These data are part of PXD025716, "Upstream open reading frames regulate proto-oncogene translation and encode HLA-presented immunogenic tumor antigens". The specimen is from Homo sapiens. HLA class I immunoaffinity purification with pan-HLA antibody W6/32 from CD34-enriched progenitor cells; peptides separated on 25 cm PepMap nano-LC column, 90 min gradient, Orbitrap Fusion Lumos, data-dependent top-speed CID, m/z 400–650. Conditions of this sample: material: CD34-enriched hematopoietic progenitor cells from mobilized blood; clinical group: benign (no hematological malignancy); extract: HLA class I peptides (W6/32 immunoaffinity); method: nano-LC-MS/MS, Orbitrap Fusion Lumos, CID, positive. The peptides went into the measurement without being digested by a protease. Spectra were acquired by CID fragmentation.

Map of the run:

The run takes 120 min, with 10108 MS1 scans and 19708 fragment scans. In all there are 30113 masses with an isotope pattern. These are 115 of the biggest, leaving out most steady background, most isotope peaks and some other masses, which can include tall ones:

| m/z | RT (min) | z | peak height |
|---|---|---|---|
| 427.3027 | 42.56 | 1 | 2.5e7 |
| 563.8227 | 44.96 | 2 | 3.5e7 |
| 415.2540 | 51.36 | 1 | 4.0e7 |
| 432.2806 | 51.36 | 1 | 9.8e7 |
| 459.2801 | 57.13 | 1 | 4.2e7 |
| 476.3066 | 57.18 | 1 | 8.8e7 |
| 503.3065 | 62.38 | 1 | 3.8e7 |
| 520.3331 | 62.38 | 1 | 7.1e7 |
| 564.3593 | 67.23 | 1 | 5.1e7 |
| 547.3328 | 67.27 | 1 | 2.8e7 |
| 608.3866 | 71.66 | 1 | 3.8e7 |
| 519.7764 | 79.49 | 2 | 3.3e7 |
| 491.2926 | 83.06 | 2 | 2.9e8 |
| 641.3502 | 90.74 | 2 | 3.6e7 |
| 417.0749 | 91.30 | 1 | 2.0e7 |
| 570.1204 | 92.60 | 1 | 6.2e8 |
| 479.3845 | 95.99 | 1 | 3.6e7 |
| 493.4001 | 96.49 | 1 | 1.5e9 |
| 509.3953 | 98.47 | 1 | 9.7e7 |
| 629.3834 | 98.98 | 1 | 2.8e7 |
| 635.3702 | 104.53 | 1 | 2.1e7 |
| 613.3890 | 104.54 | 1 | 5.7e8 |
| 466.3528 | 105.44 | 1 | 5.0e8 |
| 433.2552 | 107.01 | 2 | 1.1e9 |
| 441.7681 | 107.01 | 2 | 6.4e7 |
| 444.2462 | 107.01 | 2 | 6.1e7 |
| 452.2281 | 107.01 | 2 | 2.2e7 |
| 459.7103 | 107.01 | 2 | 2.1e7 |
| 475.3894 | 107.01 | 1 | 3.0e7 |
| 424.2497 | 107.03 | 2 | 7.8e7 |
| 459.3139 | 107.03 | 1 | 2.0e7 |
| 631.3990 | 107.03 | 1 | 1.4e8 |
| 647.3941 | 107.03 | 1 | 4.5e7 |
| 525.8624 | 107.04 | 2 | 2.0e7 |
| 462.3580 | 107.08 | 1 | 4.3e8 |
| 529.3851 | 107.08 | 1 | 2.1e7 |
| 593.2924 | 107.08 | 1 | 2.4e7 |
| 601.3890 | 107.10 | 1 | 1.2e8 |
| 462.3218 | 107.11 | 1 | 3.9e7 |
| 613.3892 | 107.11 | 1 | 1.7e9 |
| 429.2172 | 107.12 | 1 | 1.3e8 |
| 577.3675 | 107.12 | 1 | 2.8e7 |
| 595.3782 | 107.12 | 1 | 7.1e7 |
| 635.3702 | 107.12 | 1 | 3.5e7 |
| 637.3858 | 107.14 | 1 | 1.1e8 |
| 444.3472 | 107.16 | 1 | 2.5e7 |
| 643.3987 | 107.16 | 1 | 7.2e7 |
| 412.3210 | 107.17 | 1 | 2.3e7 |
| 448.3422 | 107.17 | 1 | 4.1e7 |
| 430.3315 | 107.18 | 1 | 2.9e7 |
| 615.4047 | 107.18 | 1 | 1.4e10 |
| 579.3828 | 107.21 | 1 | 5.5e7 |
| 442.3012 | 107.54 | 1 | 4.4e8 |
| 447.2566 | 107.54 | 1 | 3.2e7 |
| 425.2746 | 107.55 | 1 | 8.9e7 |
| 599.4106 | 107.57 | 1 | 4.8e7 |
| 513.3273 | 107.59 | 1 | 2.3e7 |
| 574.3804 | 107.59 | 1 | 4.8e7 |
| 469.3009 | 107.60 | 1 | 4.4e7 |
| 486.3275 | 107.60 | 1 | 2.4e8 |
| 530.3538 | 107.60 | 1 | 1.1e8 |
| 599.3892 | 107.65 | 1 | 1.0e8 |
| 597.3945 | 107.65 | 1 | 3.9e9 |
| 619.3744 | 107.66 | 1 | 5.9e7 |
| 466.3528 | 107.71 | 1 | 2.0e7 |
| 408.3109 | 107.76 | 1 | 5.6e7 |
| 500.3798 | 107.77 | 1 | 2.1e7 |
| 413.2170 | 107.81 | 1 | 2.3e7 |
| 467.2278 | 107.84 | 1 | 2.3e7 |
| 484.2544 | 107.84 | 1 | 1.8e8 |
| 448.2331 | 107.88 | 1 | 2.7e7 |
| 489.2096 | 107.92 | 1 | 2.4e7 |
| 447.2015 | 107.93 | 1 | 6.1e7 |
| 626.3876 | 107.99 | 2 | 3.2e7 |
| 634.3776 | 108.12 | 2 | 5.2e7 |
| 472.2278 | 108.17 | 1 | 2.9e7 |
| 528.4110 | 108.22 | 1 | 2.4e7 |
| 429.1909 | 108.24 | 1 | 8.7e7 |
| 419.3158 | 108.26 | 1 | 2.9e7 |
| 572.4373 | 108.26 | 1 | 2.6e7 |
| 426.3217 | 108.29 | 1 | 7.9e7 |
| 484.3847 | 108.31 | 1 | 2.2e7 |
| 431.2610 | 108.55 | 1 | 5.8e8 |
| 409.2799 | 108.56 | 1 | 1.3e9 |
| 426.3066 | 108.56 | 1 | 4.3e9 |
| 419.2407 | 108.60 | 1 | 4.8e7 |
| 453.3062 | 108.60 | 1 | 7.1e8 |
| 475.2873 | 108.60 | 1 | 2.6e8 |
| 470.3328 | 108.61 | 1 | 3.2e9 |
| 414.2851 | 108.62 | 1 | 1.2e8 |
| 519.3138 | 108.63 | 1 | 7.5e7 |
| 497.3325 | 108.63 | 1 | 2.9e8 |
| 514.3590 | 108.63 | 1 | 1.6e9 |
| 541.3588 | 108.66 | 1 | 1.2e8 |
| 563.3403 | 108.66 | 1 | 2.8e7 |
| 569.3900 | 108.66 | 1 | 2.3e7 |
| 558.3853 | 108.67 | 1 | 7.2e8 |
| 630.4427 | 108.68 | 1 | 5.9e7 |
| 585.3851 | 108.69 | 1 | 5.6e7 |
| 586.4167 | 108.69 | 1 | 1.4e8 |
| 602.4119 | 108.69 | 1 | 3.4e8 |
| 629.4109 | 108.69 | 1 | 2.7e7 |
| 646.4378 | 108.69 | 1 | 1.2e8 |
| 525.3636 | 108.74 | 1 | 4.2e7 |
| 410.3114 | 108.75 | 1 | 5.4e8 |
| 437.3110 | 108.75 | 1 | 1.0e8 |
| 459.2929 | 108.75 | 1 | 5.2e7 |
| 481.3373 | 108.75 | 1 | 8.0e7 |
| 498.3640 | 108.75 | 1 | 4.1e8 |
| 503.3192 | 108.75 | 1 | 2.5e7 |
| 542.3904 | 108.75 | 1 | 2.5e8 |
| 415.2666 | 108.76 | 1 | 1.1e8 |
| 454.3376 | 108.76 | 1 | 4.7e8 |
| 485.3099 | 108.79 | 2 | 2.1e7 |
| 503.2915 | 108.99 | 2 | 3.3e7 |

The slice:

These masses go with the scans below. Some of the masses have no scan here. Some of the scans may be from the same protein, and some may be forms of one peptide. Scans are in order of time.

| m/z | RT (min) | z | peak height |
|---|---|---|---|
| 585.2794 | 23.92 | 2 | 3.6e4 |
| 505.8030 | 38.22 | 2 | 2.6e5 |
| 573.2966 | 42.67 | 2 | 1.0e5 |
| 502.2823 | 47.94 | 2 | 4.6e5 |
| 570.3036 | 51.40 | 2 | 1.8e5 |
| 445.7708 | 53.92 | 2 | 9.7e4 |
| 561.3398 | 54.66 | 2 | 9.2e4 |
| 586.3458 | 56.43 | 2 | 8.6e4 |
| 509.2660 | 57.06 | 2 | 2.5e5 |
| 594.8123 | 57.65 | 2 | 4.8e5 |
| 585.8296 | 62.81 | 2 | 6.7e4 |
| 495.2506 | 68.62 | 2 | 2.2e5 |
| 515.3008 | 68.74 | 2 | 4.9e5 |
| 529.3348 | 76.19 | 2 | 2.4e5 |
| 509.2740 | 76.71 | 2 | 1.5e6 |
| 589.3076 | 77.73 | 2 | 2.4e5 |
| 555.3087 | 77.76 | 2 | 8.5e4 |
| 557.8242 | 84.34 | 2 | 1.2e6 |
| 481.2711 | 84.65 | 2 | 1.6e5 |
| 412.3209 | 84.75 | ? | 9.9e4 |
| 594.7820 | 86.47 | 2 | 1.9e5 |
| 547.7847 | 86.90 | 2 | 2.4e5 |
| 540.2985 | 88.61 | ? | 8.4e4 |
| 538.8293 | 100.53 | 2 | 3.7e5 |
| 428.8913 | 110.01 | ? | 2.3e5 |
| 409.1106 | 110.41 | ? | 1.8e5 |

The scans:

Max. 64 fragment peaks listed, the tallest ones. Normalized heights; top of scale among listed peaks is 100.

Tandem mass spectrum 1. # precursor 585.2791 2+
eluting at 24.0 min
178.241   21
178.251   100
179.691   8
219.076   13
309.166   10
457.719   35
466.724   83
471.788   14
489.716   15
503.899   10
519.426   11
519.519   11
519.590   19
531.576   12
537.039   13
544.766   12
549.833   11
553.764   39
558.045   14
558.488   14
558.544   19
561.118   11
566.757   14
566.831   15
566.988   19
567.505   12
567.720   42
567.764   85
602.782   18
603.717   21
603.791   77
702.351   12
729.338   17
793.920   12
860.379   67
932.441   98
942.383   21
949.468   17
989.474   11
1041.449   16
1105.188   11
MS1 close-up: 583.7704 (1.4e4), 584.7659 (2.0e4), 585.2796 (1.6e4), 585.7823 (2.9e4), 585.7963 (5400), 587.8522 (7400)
Annotated peaks:
942.38,y7
1041.45,y8
729.34,b6
860.38,b7
Suggested sequence: KVDEEQMKY
How sure: 90%
Protein: X-ray repair cross-complementing protein 5 (XRCC5, P13010)

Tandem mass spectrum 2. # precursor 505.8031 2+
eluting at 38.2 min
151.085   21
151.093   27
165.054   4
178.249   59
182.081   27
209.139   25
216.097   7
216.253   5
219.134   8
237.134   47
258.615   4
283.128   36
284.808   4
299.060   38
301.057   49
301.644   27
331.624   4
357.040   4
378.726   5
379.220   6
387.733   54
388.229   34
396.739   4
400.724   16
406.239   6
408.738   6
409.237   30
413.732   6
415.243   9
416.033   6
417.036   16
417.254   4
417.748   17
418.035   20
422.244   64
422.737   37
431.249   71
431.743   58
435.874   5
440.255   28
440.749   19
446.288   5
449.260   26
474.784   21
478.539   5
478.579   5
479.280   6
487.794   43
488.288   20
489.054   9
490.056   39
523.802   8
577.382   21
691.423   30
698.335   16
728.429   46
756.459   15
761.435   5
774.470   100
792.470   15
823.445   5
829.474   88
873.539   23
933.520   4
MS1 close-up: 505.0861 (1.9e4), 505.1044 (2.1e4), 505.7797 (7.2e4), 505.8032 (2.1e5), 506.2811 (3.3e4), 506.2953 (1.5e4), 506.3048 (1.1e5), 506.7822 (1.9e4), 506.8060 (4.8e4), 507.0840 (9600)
Annotated peaks:
219.13,y2
774.47,y7
873.54,y8
237.13,b2
577.38,b5
691.42,b6
792.47,b7
396.74,b7(2+)
440.26,b8(2+)
756.46,y7-H2O
446.29,b4-H2O
388.23,b7-NH3(2+)
431.25,b8-H2O(2+)
431.74,b8-NH3(2+)
209.14,a2
Suggested sequence: HVKVLNTSL
How sure: 99%
Protein: Gamma-interferon-inducible protein 16 (IFI16, Q16666)

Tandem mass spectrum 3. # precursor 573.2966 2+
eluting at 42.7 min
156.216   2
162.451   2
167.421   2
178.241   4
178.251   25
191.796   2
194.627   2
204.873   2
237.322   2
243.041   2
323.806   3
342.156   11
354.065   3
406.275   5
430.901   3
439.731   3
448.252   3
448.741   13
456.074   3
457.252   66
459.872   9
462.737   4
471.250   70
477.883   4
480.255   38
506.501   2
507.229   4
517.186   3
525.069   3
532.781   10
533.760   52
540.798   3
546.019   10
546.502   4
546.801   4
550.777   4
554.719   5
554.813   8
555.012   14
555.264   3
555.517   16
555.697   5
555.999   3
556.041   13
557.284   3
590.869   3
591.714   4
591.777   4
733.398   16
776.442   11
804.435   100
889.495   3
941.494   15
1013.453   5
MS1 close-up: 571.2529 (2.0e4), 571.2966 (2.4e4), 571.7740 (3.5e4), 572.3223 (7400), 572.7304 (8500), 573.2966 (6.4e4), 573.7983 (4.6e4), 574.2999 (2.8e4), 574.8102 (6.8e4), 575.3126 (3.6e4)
Annotated peaks:
342.16,y2
733.40,b6
804.44,b7
941.49,b8
471.25,b8(2+)
462.74,b8-NH3(2+)
776.44,a7
Suggested sequence: RIYSVNAHW
How sure: 80%
Alternatives: another sequence or form (20%)
Protein: Bridge-like lipid transfer protein family member 3B (BLTP3B, A0JNW5), if the peptide is right

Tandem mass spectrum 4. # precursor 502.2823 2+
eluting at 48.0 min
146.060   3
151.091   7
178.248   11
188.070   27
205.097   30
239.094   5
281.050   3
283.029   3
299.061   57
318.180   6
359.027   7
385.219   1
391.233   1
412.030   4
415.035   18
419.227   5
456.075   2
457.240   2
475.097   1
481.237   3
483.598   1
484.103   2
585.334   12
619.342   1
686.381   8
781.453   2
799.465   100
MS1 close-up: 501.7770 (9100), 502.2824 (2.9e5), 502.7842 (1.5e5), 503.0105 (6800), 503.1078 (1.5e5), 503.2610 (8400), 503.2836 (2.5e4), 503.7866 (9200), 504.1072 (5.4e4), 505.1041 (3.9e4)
Annotated peaks:
205.10,y1
318.18,y2
419.23,y3
619.34,y5
385.22,b4
585.33,b6
686.38,b7
799.47,b8
781.45,b8-H2O
391.23,b8-H2O(2+)
Suggested sequence: KAGQTVTIW
How sure: 99%
Protein: Lamin-B1 (LMNB1, P20700)

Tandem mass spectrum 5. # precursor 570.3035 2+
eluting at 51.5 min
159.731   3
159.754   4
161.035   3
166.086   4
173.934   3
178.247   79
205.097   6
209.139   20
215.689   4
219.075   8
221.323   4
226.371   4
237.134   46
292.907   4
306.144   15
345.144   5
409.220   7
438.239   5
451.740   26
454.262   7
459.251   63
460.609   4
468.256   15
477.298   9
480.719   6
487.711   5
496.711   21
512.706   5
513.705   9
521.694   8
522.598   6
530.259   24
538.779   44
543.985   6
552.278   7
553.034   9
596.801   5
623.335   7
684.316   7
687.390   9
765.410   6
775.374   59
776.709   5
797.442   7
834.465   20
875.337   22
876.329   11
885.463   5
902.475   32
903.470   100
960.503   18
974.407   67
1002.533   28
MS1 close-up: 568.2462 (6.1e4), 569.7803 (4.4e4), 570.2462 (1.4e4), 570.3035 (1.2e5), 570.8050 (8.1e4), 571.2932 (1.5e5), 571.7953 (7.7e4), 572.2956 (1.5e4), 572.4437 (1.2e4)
Annotated peaks:
205.10,y1
306.14,y2
775.37,y6
903.47,y7
1002.53,y8
237.13,b2
687.39,b6
834.47,b7
468.26,b8(2+)
885.46,y7-H2O
409.22,b7-NH3(2+)
459.25,b8-H2O(2+)
209.14,a2
Suggested sequence: HVKPPQFTW
How sure: 99%
Protein: Non-secretory ribonuclease (RNASE2, P10153)

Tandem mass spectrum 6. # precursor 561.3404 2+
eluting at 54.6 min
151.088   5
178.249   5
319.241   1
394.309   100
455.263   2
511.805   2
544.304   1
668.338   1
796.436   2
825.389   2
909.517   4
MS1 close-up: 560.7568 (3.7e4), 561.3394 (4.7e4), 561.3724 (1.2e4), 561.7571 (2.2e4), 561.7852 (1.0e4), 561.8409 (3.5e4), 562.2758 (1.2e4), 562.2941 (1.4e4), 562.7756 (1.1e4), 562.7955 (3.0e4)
Annotated peaks:
668.34,y5
796.44,y6
909.52,y7
455.26,y7(2+)
511.81,y8(2+)
Suggested sequence: VLLKKTFSW
How sure: 90%
Protein: Nucleotide sugar transporter SLC35D1 (SLC35D1, Q9NTN3)

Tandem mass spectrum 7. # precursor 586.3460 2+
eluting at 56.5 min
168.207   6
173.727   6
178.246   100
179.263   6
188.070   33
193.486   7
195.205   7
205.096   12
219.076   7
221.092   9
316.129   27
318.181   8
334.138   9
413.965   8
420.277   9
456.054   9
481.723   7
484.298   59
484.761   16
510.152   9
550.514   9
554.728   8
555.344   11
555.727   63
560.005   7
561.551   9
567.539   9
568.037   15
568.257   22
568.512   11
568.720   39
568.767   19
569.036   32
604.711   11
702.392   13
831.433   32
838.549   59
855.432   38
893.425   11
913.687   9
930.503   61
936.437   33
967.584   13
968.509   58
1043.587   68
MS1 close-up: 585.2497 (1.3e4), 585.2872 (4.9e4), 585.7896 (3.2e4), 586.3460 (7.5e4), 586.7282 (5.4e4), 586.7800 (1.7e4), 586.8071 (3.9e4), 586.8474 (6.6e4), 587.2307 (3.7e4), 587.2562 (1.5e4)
Annotated peaks:
205.10,y1
334.14,y2
702.39,y5
831.43,y6
930.50,y7
1043.59,y8
838.55,b7
967.58,b8
484.30,b8(2+)
316.13,y2-H2O
Suggested sequence: KLVERLVEW
How sure: 99%
Protein: Rap1 GTPase-GDP dissociation stimulator 1 (RAP1GDS1, P52306)

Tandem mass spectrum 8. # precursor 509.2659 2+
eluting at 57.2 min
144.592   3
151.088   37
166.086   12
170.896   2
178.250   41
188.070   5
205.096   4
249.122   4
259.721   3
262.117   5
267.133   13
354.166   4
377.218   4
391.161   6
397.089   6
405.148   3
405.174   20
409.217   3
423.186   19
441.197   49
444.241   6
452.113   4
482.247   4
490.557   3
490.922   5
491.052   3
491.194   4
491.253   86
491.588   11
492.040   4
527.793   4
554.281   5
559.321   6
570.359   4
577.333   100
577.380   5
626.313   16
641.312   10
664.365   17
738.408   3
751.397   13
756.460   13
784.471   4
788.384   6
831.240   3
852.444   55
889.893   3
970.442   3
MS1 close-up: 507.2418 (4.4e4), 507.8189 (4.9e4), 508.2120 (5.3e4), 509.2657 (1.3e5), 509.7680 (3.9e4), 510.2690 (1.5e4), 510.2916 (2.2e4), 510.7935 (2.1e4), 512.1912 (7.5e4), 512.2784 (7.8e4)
Annotated peaks:
166.09,y1
267.13,y2
354.17,y3
441.20,y4
554.28,y5
641.31,y6
788.38,y7
377.22,b3
577.33,b5
664.37,b6
751.40,b7
852.44,b8
249.12,y2-H2O
423.19,y4-H2O
559.32,b5-H2O
Suggested sequence: KTFSISSTF
How sure: 99%
Protein: Zinc finger protein 429 (ZNF429, Q86V71)

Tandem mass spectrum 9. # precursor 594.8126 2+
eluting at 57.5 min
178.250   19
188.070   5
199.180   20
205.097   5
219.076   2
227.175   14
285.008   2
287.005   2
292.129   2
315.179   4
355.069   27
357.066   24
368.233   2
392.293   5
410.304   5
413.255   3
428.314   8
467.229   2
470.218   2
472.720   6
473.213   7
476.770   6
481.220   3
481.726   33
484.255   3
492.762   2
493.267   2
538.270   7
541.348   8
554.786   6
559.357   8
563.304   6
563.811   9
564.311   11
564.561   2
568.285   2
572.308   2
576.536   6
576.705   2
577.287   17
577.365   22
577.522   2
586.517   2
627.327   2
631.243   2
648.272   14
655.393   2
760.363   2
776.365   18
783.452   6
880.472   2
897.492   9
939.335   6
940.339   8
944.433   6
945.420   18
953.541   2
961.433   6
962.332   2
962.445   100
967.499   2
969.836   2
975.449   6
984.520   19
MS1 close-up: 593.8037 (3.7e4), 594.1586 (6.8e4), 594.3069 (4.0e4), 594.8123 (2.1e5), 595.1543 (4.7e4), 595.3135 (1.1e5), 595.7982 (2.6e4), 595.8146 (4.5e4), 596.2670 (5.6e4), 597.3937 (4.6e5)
Annotated peaks:
205.10,y1
292.13,y2
648.27,y5
776.37,y6
962.45,y7
481.73,y7(2+)
538.27,y8(2+)
227.18,b2
413.26,b3
541.35,b4
655.39,b5
783.45,b6
897.49,b7
984.52,b8
492.76,b8(2+)
631.24,y5-NH3
944.43,y7-H2O
945.42,y7-NH3
472.72,y7-H2O(2+)
473.21,y7-NH3(2+)
880.47,b7-NH3
967.50,b8-NH3
484.26,b8-NH3(2+)
199.18,a2
315.18,internal WK
493.27,b8(2+) 13C
Suggested sequence: LIWKNQNSW
How sure: 99%
Protein: Lamin-B1 (LMNB1, P20700)

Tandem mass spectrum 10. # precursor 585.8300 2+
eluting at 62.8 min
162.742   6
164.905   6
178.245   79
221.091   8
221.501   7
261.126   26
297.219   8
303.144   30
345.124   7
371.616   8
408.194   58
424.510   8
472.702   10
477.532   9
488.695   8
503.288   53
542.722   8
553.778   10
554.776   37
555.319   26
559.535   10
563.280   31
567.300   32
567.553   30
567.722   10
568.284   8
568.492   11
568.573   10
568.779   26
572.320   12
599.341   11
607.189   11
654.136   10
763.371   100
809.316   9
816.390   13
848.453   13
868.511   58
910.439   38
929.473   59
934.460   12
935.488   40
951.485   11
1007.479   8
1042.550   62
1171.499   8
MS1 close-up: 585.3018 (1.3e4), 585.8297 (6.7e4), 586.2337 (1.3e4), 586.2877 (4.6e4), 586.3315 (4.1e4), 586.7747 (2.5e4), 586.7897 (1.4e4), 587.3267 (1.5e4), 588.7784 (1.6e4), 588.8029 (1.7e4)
Annotated peaks:
303.14,y2
572.32,y5
816.39,y7
929.47,y8
1042.55,y9
599.34,b5
868.51,b8
503.29,b9(2+)
Suggested sequence: KIIEDLGVHF
How sure: 99%
Protein: Small subunit processome component 20 homolog (UTP20, O75691)

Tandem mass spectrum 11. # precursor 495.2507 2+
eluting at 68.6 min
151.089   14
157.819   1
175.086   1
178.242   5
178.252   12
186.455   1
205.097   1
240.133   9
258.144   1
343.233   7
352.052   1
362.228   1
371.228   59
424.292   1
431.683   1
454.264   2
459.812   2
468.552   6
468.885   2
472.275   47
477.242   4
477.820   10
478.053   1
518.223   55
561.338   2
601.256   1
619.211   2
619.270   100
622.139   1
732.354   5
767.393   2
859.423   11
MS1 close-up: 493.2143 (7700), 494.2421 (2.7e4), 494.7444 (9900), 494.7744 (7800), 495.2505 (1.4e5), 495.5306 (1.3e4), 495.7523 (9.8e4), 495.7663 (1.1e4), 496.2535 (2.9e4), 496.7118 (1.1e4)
Annotated peaks:
205.10,y1
518.22,y4
619.27,y5
732.35,y6
258.14,b3
371.23,b4
472.28,b5
601.26,y5-H2O
240.13,b3-H2O
454.26,b5-H2O
767.39,b8-H2O
343.23,a4
Suggested sequence: GTVITPDTW
How sure: 99%
Protein: Cysteine-rich PDZ-binding protein (CRIPT, Q9P021)

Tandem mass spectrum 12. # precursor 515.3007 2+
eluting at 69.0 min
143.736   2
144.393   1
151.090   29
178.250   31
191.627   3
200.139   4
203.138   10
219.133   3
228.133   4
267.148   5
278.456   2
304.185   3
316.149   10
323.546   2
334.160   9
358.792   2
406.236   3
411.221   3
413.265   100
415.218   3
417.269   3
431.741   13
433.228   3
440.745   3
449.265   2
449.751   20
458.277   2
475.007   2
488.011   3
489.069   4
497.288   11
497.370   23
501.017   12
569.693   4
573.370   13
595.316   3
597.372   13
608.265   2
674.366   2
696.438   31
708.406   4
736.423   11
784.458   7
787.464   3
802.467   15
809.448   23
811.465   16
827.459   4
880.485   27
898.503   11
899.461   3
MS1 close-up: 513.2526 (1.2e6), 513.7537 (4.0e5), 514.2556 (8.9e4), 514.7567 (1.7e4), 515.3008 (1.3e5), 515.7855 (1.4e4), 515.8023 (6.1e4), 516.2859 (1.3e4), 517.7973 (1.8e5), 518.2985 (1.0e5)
Annotated peaks:
219.13,y2
334.16,y3
433.23,y4
674.37,y6
802.47,y7
458.28,y8(2+)
228.13,b2
597.37,b5
696.44,b6
811.47,b7
406.24,b7(2+)
898.50,b8
449.75,b8(2+)
316.15,y3-H2O
415.22,y4-H2O
784.46,y7-H2O
880.49,b8-H2O
440.75,b8-H2O(2+)
200.14,a2
Suggested sequence: NLKQIVDSL
How sure: 99%
Protein: Ubiquitin carboxyl-terminal hydrolase 9X (USP9X, Q93008)
Another precursor seems to contribute: ELDVRITAL, 2+, precursor 515.30. Ions: y2 203.14, y3 304.19, y4 417.27, y5 573.37, y7 787.46, b7 827.46

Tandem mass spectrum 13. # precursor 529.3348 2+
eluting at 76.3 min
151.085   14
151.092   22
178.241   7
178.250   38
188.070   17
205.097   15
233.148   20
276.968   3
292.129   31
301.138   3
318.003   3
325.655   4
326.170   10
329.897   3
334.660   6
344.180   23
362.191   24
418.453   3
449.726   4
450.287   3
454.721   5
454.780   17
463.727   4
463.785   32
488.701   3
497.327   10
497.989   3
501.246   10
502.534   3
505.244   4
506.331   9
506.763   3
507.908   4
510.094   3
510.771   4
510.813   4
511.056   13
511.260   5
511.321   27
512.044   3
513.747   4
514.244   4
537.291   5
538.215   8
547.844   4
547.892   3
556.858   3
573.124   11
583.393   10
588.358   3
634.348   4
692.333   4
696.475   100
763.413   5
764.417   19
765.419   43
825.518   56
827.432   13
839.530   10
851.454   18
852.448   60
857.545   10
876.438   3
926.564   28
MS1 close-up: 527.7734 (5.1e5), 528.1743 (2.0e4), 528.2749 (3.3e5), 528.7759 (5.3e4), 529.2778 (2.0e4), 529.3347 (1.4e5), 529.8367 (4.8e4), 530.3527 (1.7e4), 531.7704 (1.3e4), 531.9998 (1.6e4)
Annotated peaks:
233.15,y2
362.19,y3
588.36,y5
857.55,y7
583.39,b5
696.48,b6
825.52,b7
926.56,b8
463.79,b8(2+)
344.18,y3-H2O
839.53,y7-H2O
454.78,b8-H2O(2+)
Suggested sequence: VTIRLLETI
How sure: 99%
Protein: Methylsterol monooxygenase 1 (MSMO1, Q15800)

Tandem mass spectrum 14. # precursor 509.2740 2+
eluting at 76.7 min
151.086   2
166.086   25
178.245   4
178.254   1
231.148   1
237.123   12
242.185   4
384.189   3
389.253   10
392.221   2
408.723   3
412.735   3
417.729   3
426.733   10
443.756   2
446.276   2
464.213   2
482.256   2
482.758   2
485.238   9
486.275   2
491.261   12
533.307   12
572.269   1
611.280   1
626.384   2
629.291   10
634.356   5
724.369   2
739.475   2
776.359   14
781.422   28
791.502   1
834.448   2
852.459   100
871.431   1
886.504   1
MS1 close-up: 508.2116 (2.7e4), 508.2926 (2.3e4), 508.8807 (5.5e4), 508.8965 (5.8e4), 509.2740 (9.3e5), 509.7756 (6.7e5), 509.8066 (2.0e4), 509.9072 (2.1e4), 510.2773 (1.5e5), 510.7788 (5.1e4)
Annotated peaks:
166.09,y1
237.12,y2
384.19,y3
485.24,y4
572.27,y5
629.29,y6
776.36,y7
242.19,b2
389.25,b3
446.28,b4
533.31,b5
634.36,b6
781.42,b7
852.46,b8
426.73,b8(2+)
611.28,y6-H2O
871.43,y8-H2O
834.45,b8-H2O
417.73,b8-H2O(2+)
Suggested sequence: KLFGSTFAF
How sure: 99%
Protein: Protein mono-ADP-ribosyltransferase PARP8 (PARP8, Q8N3A8)

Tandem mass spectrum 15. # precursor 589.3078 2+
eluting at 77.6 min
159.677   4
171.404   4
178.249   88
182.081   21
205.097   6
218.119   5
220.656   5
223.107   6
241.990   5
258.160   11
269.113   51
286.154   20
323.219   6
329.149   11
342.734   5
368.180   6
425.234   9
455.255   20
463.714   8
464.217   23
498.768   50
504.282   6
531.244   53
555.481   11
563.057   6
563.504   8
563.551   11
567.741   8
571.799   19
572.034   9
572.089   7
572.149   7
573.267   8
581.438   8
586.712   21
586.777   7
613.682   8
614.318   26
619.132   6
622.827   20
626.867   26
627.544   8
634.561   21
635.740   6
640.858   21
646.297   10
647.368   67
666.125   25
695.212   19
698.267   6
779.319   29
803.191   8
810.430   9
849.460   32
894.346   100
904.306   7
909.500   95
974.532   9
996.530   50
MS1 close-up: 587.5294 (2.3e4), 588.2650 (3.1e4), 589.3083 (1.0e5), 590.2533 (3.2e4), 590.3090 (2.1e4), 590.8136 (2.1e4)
Annotated peaks:
182.08,y1
269.11,y2
368.18,y3
531.24,y4
647.37,b5
810.43,b6
909.50,b7
455.26,b7(2+)
996.53,b8
498.77,b8(2+)
Suggested sequence: RMFLVYVSY
How sure: 99%
Protein: Trafficking protein particle complex subunit 11 (TRAPPC11, Q7Z392)

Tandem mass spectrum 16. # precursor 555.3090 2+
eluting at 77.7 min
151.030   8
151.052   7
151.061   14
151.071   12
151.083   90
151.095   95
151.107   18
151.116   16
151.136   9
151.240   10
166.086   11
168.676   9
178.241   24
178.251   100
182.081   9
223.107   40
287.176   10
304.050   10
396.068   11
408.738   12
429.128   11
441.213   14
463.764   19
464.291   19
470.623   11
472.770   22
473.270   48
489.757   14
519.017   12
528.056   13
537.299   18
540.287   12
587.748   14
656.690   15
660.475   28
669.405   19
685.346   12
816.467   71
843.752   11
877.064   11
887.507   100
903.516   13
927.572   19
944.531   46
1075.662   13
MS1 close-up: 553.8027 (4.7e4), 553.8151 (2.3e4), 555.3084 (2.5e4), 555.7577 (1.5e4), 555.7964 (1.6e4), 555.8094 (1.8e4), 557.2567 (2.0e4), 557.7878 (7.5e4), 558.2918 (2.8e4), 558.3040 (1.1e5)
Annotated peaks:
166.09,y1
223.11,y2
441.21,y4
669.41,b7
816.47,b8
408.74,b8(2+)
887.51,b9
944.53,b10
472.77,b10(2+)
463.76,b10-H2O(2+)
Suggested sequence: RLAAGSLFAGF
How sure: 90%
Protein: NADH-ubiquinone oxidoreductase chain 5 (MT-ND5, P03915)

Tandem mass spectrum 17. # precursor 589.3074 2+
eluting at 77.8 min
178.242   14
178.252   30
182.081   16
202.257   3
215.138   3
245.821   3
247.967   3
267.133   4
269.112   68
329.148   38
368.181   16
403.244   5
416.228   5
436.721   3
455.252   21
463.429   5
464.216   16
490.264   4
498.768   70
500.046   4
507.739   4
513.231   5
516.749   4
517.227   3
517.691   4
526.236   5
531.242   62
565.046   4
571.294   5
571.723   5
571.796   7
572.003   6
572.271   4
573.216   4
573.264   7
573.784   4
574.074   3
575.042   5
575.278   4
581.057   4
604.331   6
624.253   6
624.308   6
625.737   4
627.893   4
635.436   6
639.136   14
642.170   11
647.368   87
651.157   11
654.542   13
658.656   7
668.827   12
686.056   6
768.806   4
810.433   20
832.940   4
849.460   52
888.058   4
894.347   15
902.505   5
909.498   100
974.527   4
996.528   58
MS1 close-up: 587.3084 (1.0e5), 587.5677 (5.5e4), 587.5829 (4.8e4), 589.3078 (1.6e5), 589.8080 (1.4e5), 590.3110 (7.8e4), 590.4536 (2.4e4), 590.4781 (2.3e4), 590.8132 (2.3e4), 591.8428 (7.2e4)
The same precursor as scan 15 and at about the same time. The peaks in common include scan 15's b7, b7(2+), b8, b8(2+), y1, y2, y3 and y4.
Annotated peaks:
182.08,y1
269.11,y2
368.18,y3
531.24,y4
647.37,b5
810.43,b6
909.50,b7
455.25,b7(2+)
996.53,b8
498.77,b8(2+)
513.23,y4-H2O
Suggested sequence: RMFLVYVSY
How sure: 99%
Protein: Trafficking protein particle complex subunit 11 (TRAPPC11, Q7Z392)

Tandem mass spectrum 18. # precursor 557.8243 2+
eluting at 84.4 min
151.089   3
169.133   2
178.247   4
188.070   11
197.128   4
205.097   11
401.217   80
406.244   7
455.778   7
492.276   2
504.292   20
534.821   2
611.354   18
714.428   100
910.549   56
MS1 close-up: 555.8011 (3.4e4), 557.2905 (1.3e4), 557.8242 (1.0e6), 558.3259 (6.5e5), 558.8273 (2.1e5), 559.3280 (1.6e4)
Annotated peaks:
205.10,y1
401.22,y3
611.35,y5
504.29,b4
714.43,b6
406.24,b7(2+)
910.55,b8
455.78,b8(2+)
169.13,internal VP-CO
197.13,internal VP
Suggested sequence: RTFVPIPVW
How sure: 99%
Protein: E3 ubiquitin-protein ligase RNFT1 (RNFT1, Q5M7Z0)

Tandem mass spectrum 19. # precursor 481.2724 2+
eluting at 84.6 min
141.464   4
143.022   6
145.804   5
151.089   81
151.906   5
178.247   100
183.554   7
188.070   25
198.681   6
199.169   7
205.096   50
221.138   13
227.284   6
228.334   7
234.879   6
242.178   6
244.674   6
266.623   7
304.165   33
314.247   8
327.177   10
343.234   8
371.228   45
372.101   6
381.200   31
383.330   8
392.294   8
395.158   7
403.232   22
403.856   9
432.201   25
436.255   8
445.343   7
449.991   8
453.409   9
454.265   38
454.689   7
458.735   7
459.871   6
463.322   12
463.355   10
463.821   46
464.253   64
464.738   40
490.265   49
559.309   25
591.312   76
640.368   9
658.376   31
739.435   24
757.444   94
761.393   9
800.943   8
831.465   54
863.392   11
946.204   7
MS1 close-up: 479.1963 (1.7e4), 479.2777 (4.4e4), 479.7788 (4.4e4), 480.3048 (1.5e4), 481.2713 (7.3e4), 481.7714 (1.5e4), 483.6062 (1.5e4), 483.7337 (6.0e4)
Annotated peaks:
205.10,y1
304.17,y2
403.23,y3
490.27,y4
591.31,y5
371.23,b4
559.31,b6
658.38,b7
757.44,b8
454.27,b5-H2O
640.37,b7-H2O
739.44,b8-H2O
343.23,a4
Suggested sequence: ASLVTSVVW
How sure: 99%
Protein: AP-5 complex subunit zeta-1 (AP5Z1, O43299)

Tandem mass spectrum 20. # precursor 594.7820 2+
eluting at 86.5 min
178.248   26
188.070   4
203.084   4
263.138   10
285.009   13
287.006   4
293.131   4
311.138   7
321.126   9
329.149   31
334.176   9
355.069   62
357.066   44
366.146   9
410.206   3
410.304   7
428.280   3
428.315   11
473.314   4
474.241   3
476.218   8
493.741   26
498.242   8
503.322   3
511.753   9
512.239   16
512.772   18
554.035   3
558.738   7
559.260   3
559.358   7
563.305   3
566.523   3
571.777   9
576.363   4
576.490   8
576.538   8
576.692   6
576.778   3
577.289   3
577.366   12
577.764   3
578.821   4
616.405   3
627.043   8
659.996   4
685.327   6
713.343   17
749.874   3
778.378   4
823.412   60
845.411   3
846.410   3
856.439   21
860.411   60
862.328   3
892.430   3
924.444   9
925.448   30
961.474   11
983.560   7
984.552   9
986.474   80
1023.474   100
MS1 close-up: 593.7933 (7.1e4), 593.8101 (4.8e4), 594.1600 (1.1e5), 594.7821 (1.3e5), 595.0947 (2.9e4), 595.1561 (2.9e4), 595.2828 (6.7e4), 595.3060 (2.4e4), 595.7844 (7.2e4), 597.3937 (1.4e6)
Annotated peaks:
329.15,y2
476.22,y3
823.41,y6
986.47,y7
493.74,y7(2+)
559.26,y8(2+)
203.08,b2
366.15,b3
713.34,b6
860.41,b7
1023.47,b8
512.24,b8(2+)
311.14,y2-H2O
Suggested sequence: AMYPHIFYF
How sure: 99%
Protein: DNA dC->dU-editing enzyme APOBEC-3D (APOBEC3D, Q96AK3) (or a close relative)

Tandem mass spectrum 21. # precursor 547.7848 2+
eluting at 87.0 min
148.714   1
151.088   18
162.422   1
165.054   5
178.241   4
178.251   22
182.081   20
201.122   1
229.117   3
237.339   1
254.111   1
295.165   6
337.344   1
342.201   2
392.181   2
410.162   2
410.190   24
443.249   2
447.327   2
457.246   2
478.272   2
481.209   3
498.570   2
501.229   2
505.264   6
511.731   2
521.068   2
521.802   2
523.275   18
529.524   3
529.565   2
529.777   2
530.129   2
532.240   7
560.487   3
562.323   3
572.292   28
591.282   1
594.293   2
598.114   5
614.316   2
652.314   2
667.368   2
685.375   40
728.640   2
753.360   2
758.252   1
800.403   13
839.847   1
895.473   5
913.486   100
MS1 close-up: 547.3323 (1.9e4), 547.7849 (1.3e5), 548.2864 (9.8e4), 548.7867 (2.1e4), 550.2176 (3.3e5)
Annotated peaks:
182.08,y1
295.17,y2
410.19,y3
523.28,y4
652.31,y5
753.36,y6
342.20,b3
443.25,b4
572.29,b5
685.38,b6
800.40,b7
913.49,b8
392.18,y3-H2O
505.26,y4-H2O
667.37,b6-H2O
895.47,b8-H2O
201.12,internal LD-CO
229.12,internal LD
Suggested sequence: LLDTELDLY
How sure: 99%
Protein: RNA-binding protein 26 (RBM26, Q5T8P6)

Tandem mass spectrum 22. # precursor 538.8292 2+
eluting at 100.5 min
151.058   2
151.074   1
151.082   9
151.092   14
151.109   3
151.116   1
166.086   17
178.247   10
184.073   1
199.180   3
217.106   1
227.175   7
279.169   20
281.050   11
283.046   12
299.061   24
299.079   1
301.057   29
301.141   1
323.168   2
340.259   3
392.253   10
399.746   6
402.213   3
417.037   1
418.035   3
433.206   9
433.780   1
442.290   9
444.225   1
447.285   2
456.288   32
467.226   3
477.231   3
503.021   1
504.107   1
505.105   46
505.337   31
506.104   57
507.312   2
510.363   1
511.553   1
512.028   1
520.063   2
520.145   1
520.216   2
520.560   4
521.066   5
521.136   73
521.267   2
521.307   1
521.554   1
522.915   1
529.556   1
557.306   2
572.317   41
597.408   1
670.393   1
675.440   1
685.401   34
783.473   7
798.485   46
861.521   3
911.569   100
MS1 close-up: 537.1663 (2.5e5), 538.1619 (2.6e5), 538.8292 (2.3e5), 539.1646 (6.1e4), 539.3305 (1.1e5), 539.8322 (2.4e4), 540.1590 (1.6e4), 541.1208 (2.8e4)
Annotated peaks:
166.09,y1
279.17,y2
392.25,y3
505.34,y4
675.44,y6
861.52,y7
402.21,b3
572.32,b5
685.40,b6
798.49,b7
399.75,b7(2+)
911.57,b8
456.29,b8(2+)
447.29,b8-H2O(2+)
199.18,internal LI-CO
227.18,internal LI
340.26,internal LIL
444.23,internal SWGL
Suggested sequence: KSWGLILLF
How sure: 99%
Protein: Sodium/potassium-transporting ATPase subunit beta-3 (ATP1B3, P54709)

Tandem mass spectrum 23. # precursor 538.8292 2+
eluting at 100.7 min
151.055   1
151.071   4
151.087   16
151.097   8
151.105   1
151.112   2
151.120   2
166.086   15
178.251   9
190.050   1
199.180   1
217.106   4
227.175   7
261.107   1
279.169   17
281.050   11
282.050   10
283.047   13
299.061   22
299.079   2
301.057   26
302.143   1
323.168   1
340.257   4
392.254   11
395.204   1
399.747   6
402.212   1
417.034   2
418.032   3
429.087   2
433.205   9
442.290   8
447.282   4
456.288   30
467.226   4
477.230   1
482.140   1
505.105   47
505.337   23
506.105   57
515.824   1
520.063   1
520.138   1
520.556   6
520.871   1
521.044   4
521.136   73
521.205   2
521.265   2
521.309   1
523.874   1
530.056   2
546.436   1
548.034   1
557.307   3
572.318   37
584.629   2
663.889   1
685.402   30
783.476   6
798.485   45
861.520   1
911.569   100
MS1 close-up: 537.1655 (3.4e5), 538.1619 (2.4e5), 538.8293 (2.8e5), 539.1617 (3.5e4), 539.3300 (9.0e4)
Same precursor as scan 22 and at about the same time. Shared peaks include scan 22's b7(2+), b8, b8(2+), y1, y2, y3, y4 and y7.
Annotated peaks:
166.09,y1
279.17,y2
392.25,y3
505.34,y4
861.52,y7
402.21,b3
572.32,b5
685.40,b6
798.49,b7
399.75,b7(2+)
911.57,b8
456.29,b8(2+)
447.28,b8-H2O(2+)
199.18,internal LI-CO
227.18,internal LI
340.26,internal LIL
Suggested sequence: KSWGLILLF
How sure: 99%
Protein: Sodium/potassium-transporting ATPase subunit beta-3 (ATP1B3, P54709)

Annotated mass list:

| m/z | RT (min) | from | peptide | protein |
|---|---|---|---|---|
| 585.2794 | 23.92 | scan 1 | KVDEEQMKY | XRCC5 |
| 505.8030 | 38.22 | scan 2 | HVKVLNTSL | IFI16 |
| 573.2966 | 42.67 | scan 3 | RIYSVNAHW (uncertain) | BLTP3B, if the peptide is right |
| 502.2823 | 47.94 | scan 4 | KAGQTVTIW | LMNB1 |
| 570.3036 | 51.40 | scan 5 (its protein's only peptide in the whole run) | HVKPPQFTW | RNASE2 (rests on one peptide) |
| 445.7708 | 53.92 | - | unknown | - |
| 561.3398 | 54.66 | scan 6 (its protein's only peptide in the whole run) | VLLKKTFSW | SLC35D1 (rests on one peptide) |
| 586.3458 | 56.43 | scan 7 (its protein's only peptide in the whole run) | KLVERLVEW | RAP1GDS1 (rests on one peptide) |
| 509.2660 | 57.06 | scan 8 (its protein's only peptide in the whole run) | KTFSISSTF | ZNF429 (rests on one peptide) |
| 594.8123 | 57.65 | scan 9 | LIWKNQNSW | LMNB1 |
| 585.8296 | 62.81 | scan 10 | KIIEDLGVHF | UTP20 |
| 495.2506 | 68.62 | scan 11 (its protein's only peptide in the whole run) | GTVITPDTW | CRIPT (rests on one peptide) |
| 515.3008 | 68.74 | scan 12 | NLKQIVDSL | USP9X |
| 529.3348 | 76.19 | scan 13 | VTIRLLETI | MSMO1 |
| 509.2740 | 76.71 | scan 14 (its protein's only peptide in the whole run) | KLFGSTFAF | PARP8 (rests on one peptide) |
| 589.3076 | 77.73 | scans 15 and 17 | RMFLVYVSY | TRAPPC11 |
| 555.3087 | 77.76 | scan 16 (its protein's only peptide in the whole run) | RLAAGSLFAGF | MT-ND5 (rests on one peptide) |
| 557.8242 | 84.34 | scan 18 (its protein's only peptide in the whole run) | RTFVPIPVW | RNFT1 (rests on one peptide) |
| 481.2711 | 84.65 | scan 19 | ASLVTSVVW | AP5Z1 |
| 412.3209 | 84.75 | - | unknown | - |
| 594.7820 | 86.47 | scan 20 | AMYPHIFYF | APOBEC3D (or a close relative) |
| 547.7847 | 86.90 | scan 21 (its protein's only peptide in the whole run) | LLDTELDLY | RBM26 (rests on one peptide) |
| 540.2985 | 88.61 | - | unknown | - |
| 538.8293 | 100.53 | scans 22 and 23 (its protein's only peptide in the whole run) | KSWGLILLF | ATP1B3 (rests on one peptide) |
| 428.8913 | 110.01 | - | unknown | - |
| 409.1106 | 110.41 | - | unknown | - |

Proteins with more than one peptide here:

- Scans 4 and 9: 2 peptides of Lamin-B1 (LMNB1, P20700). These scans cover residues 491-499 and 513-521 of its 586 residues.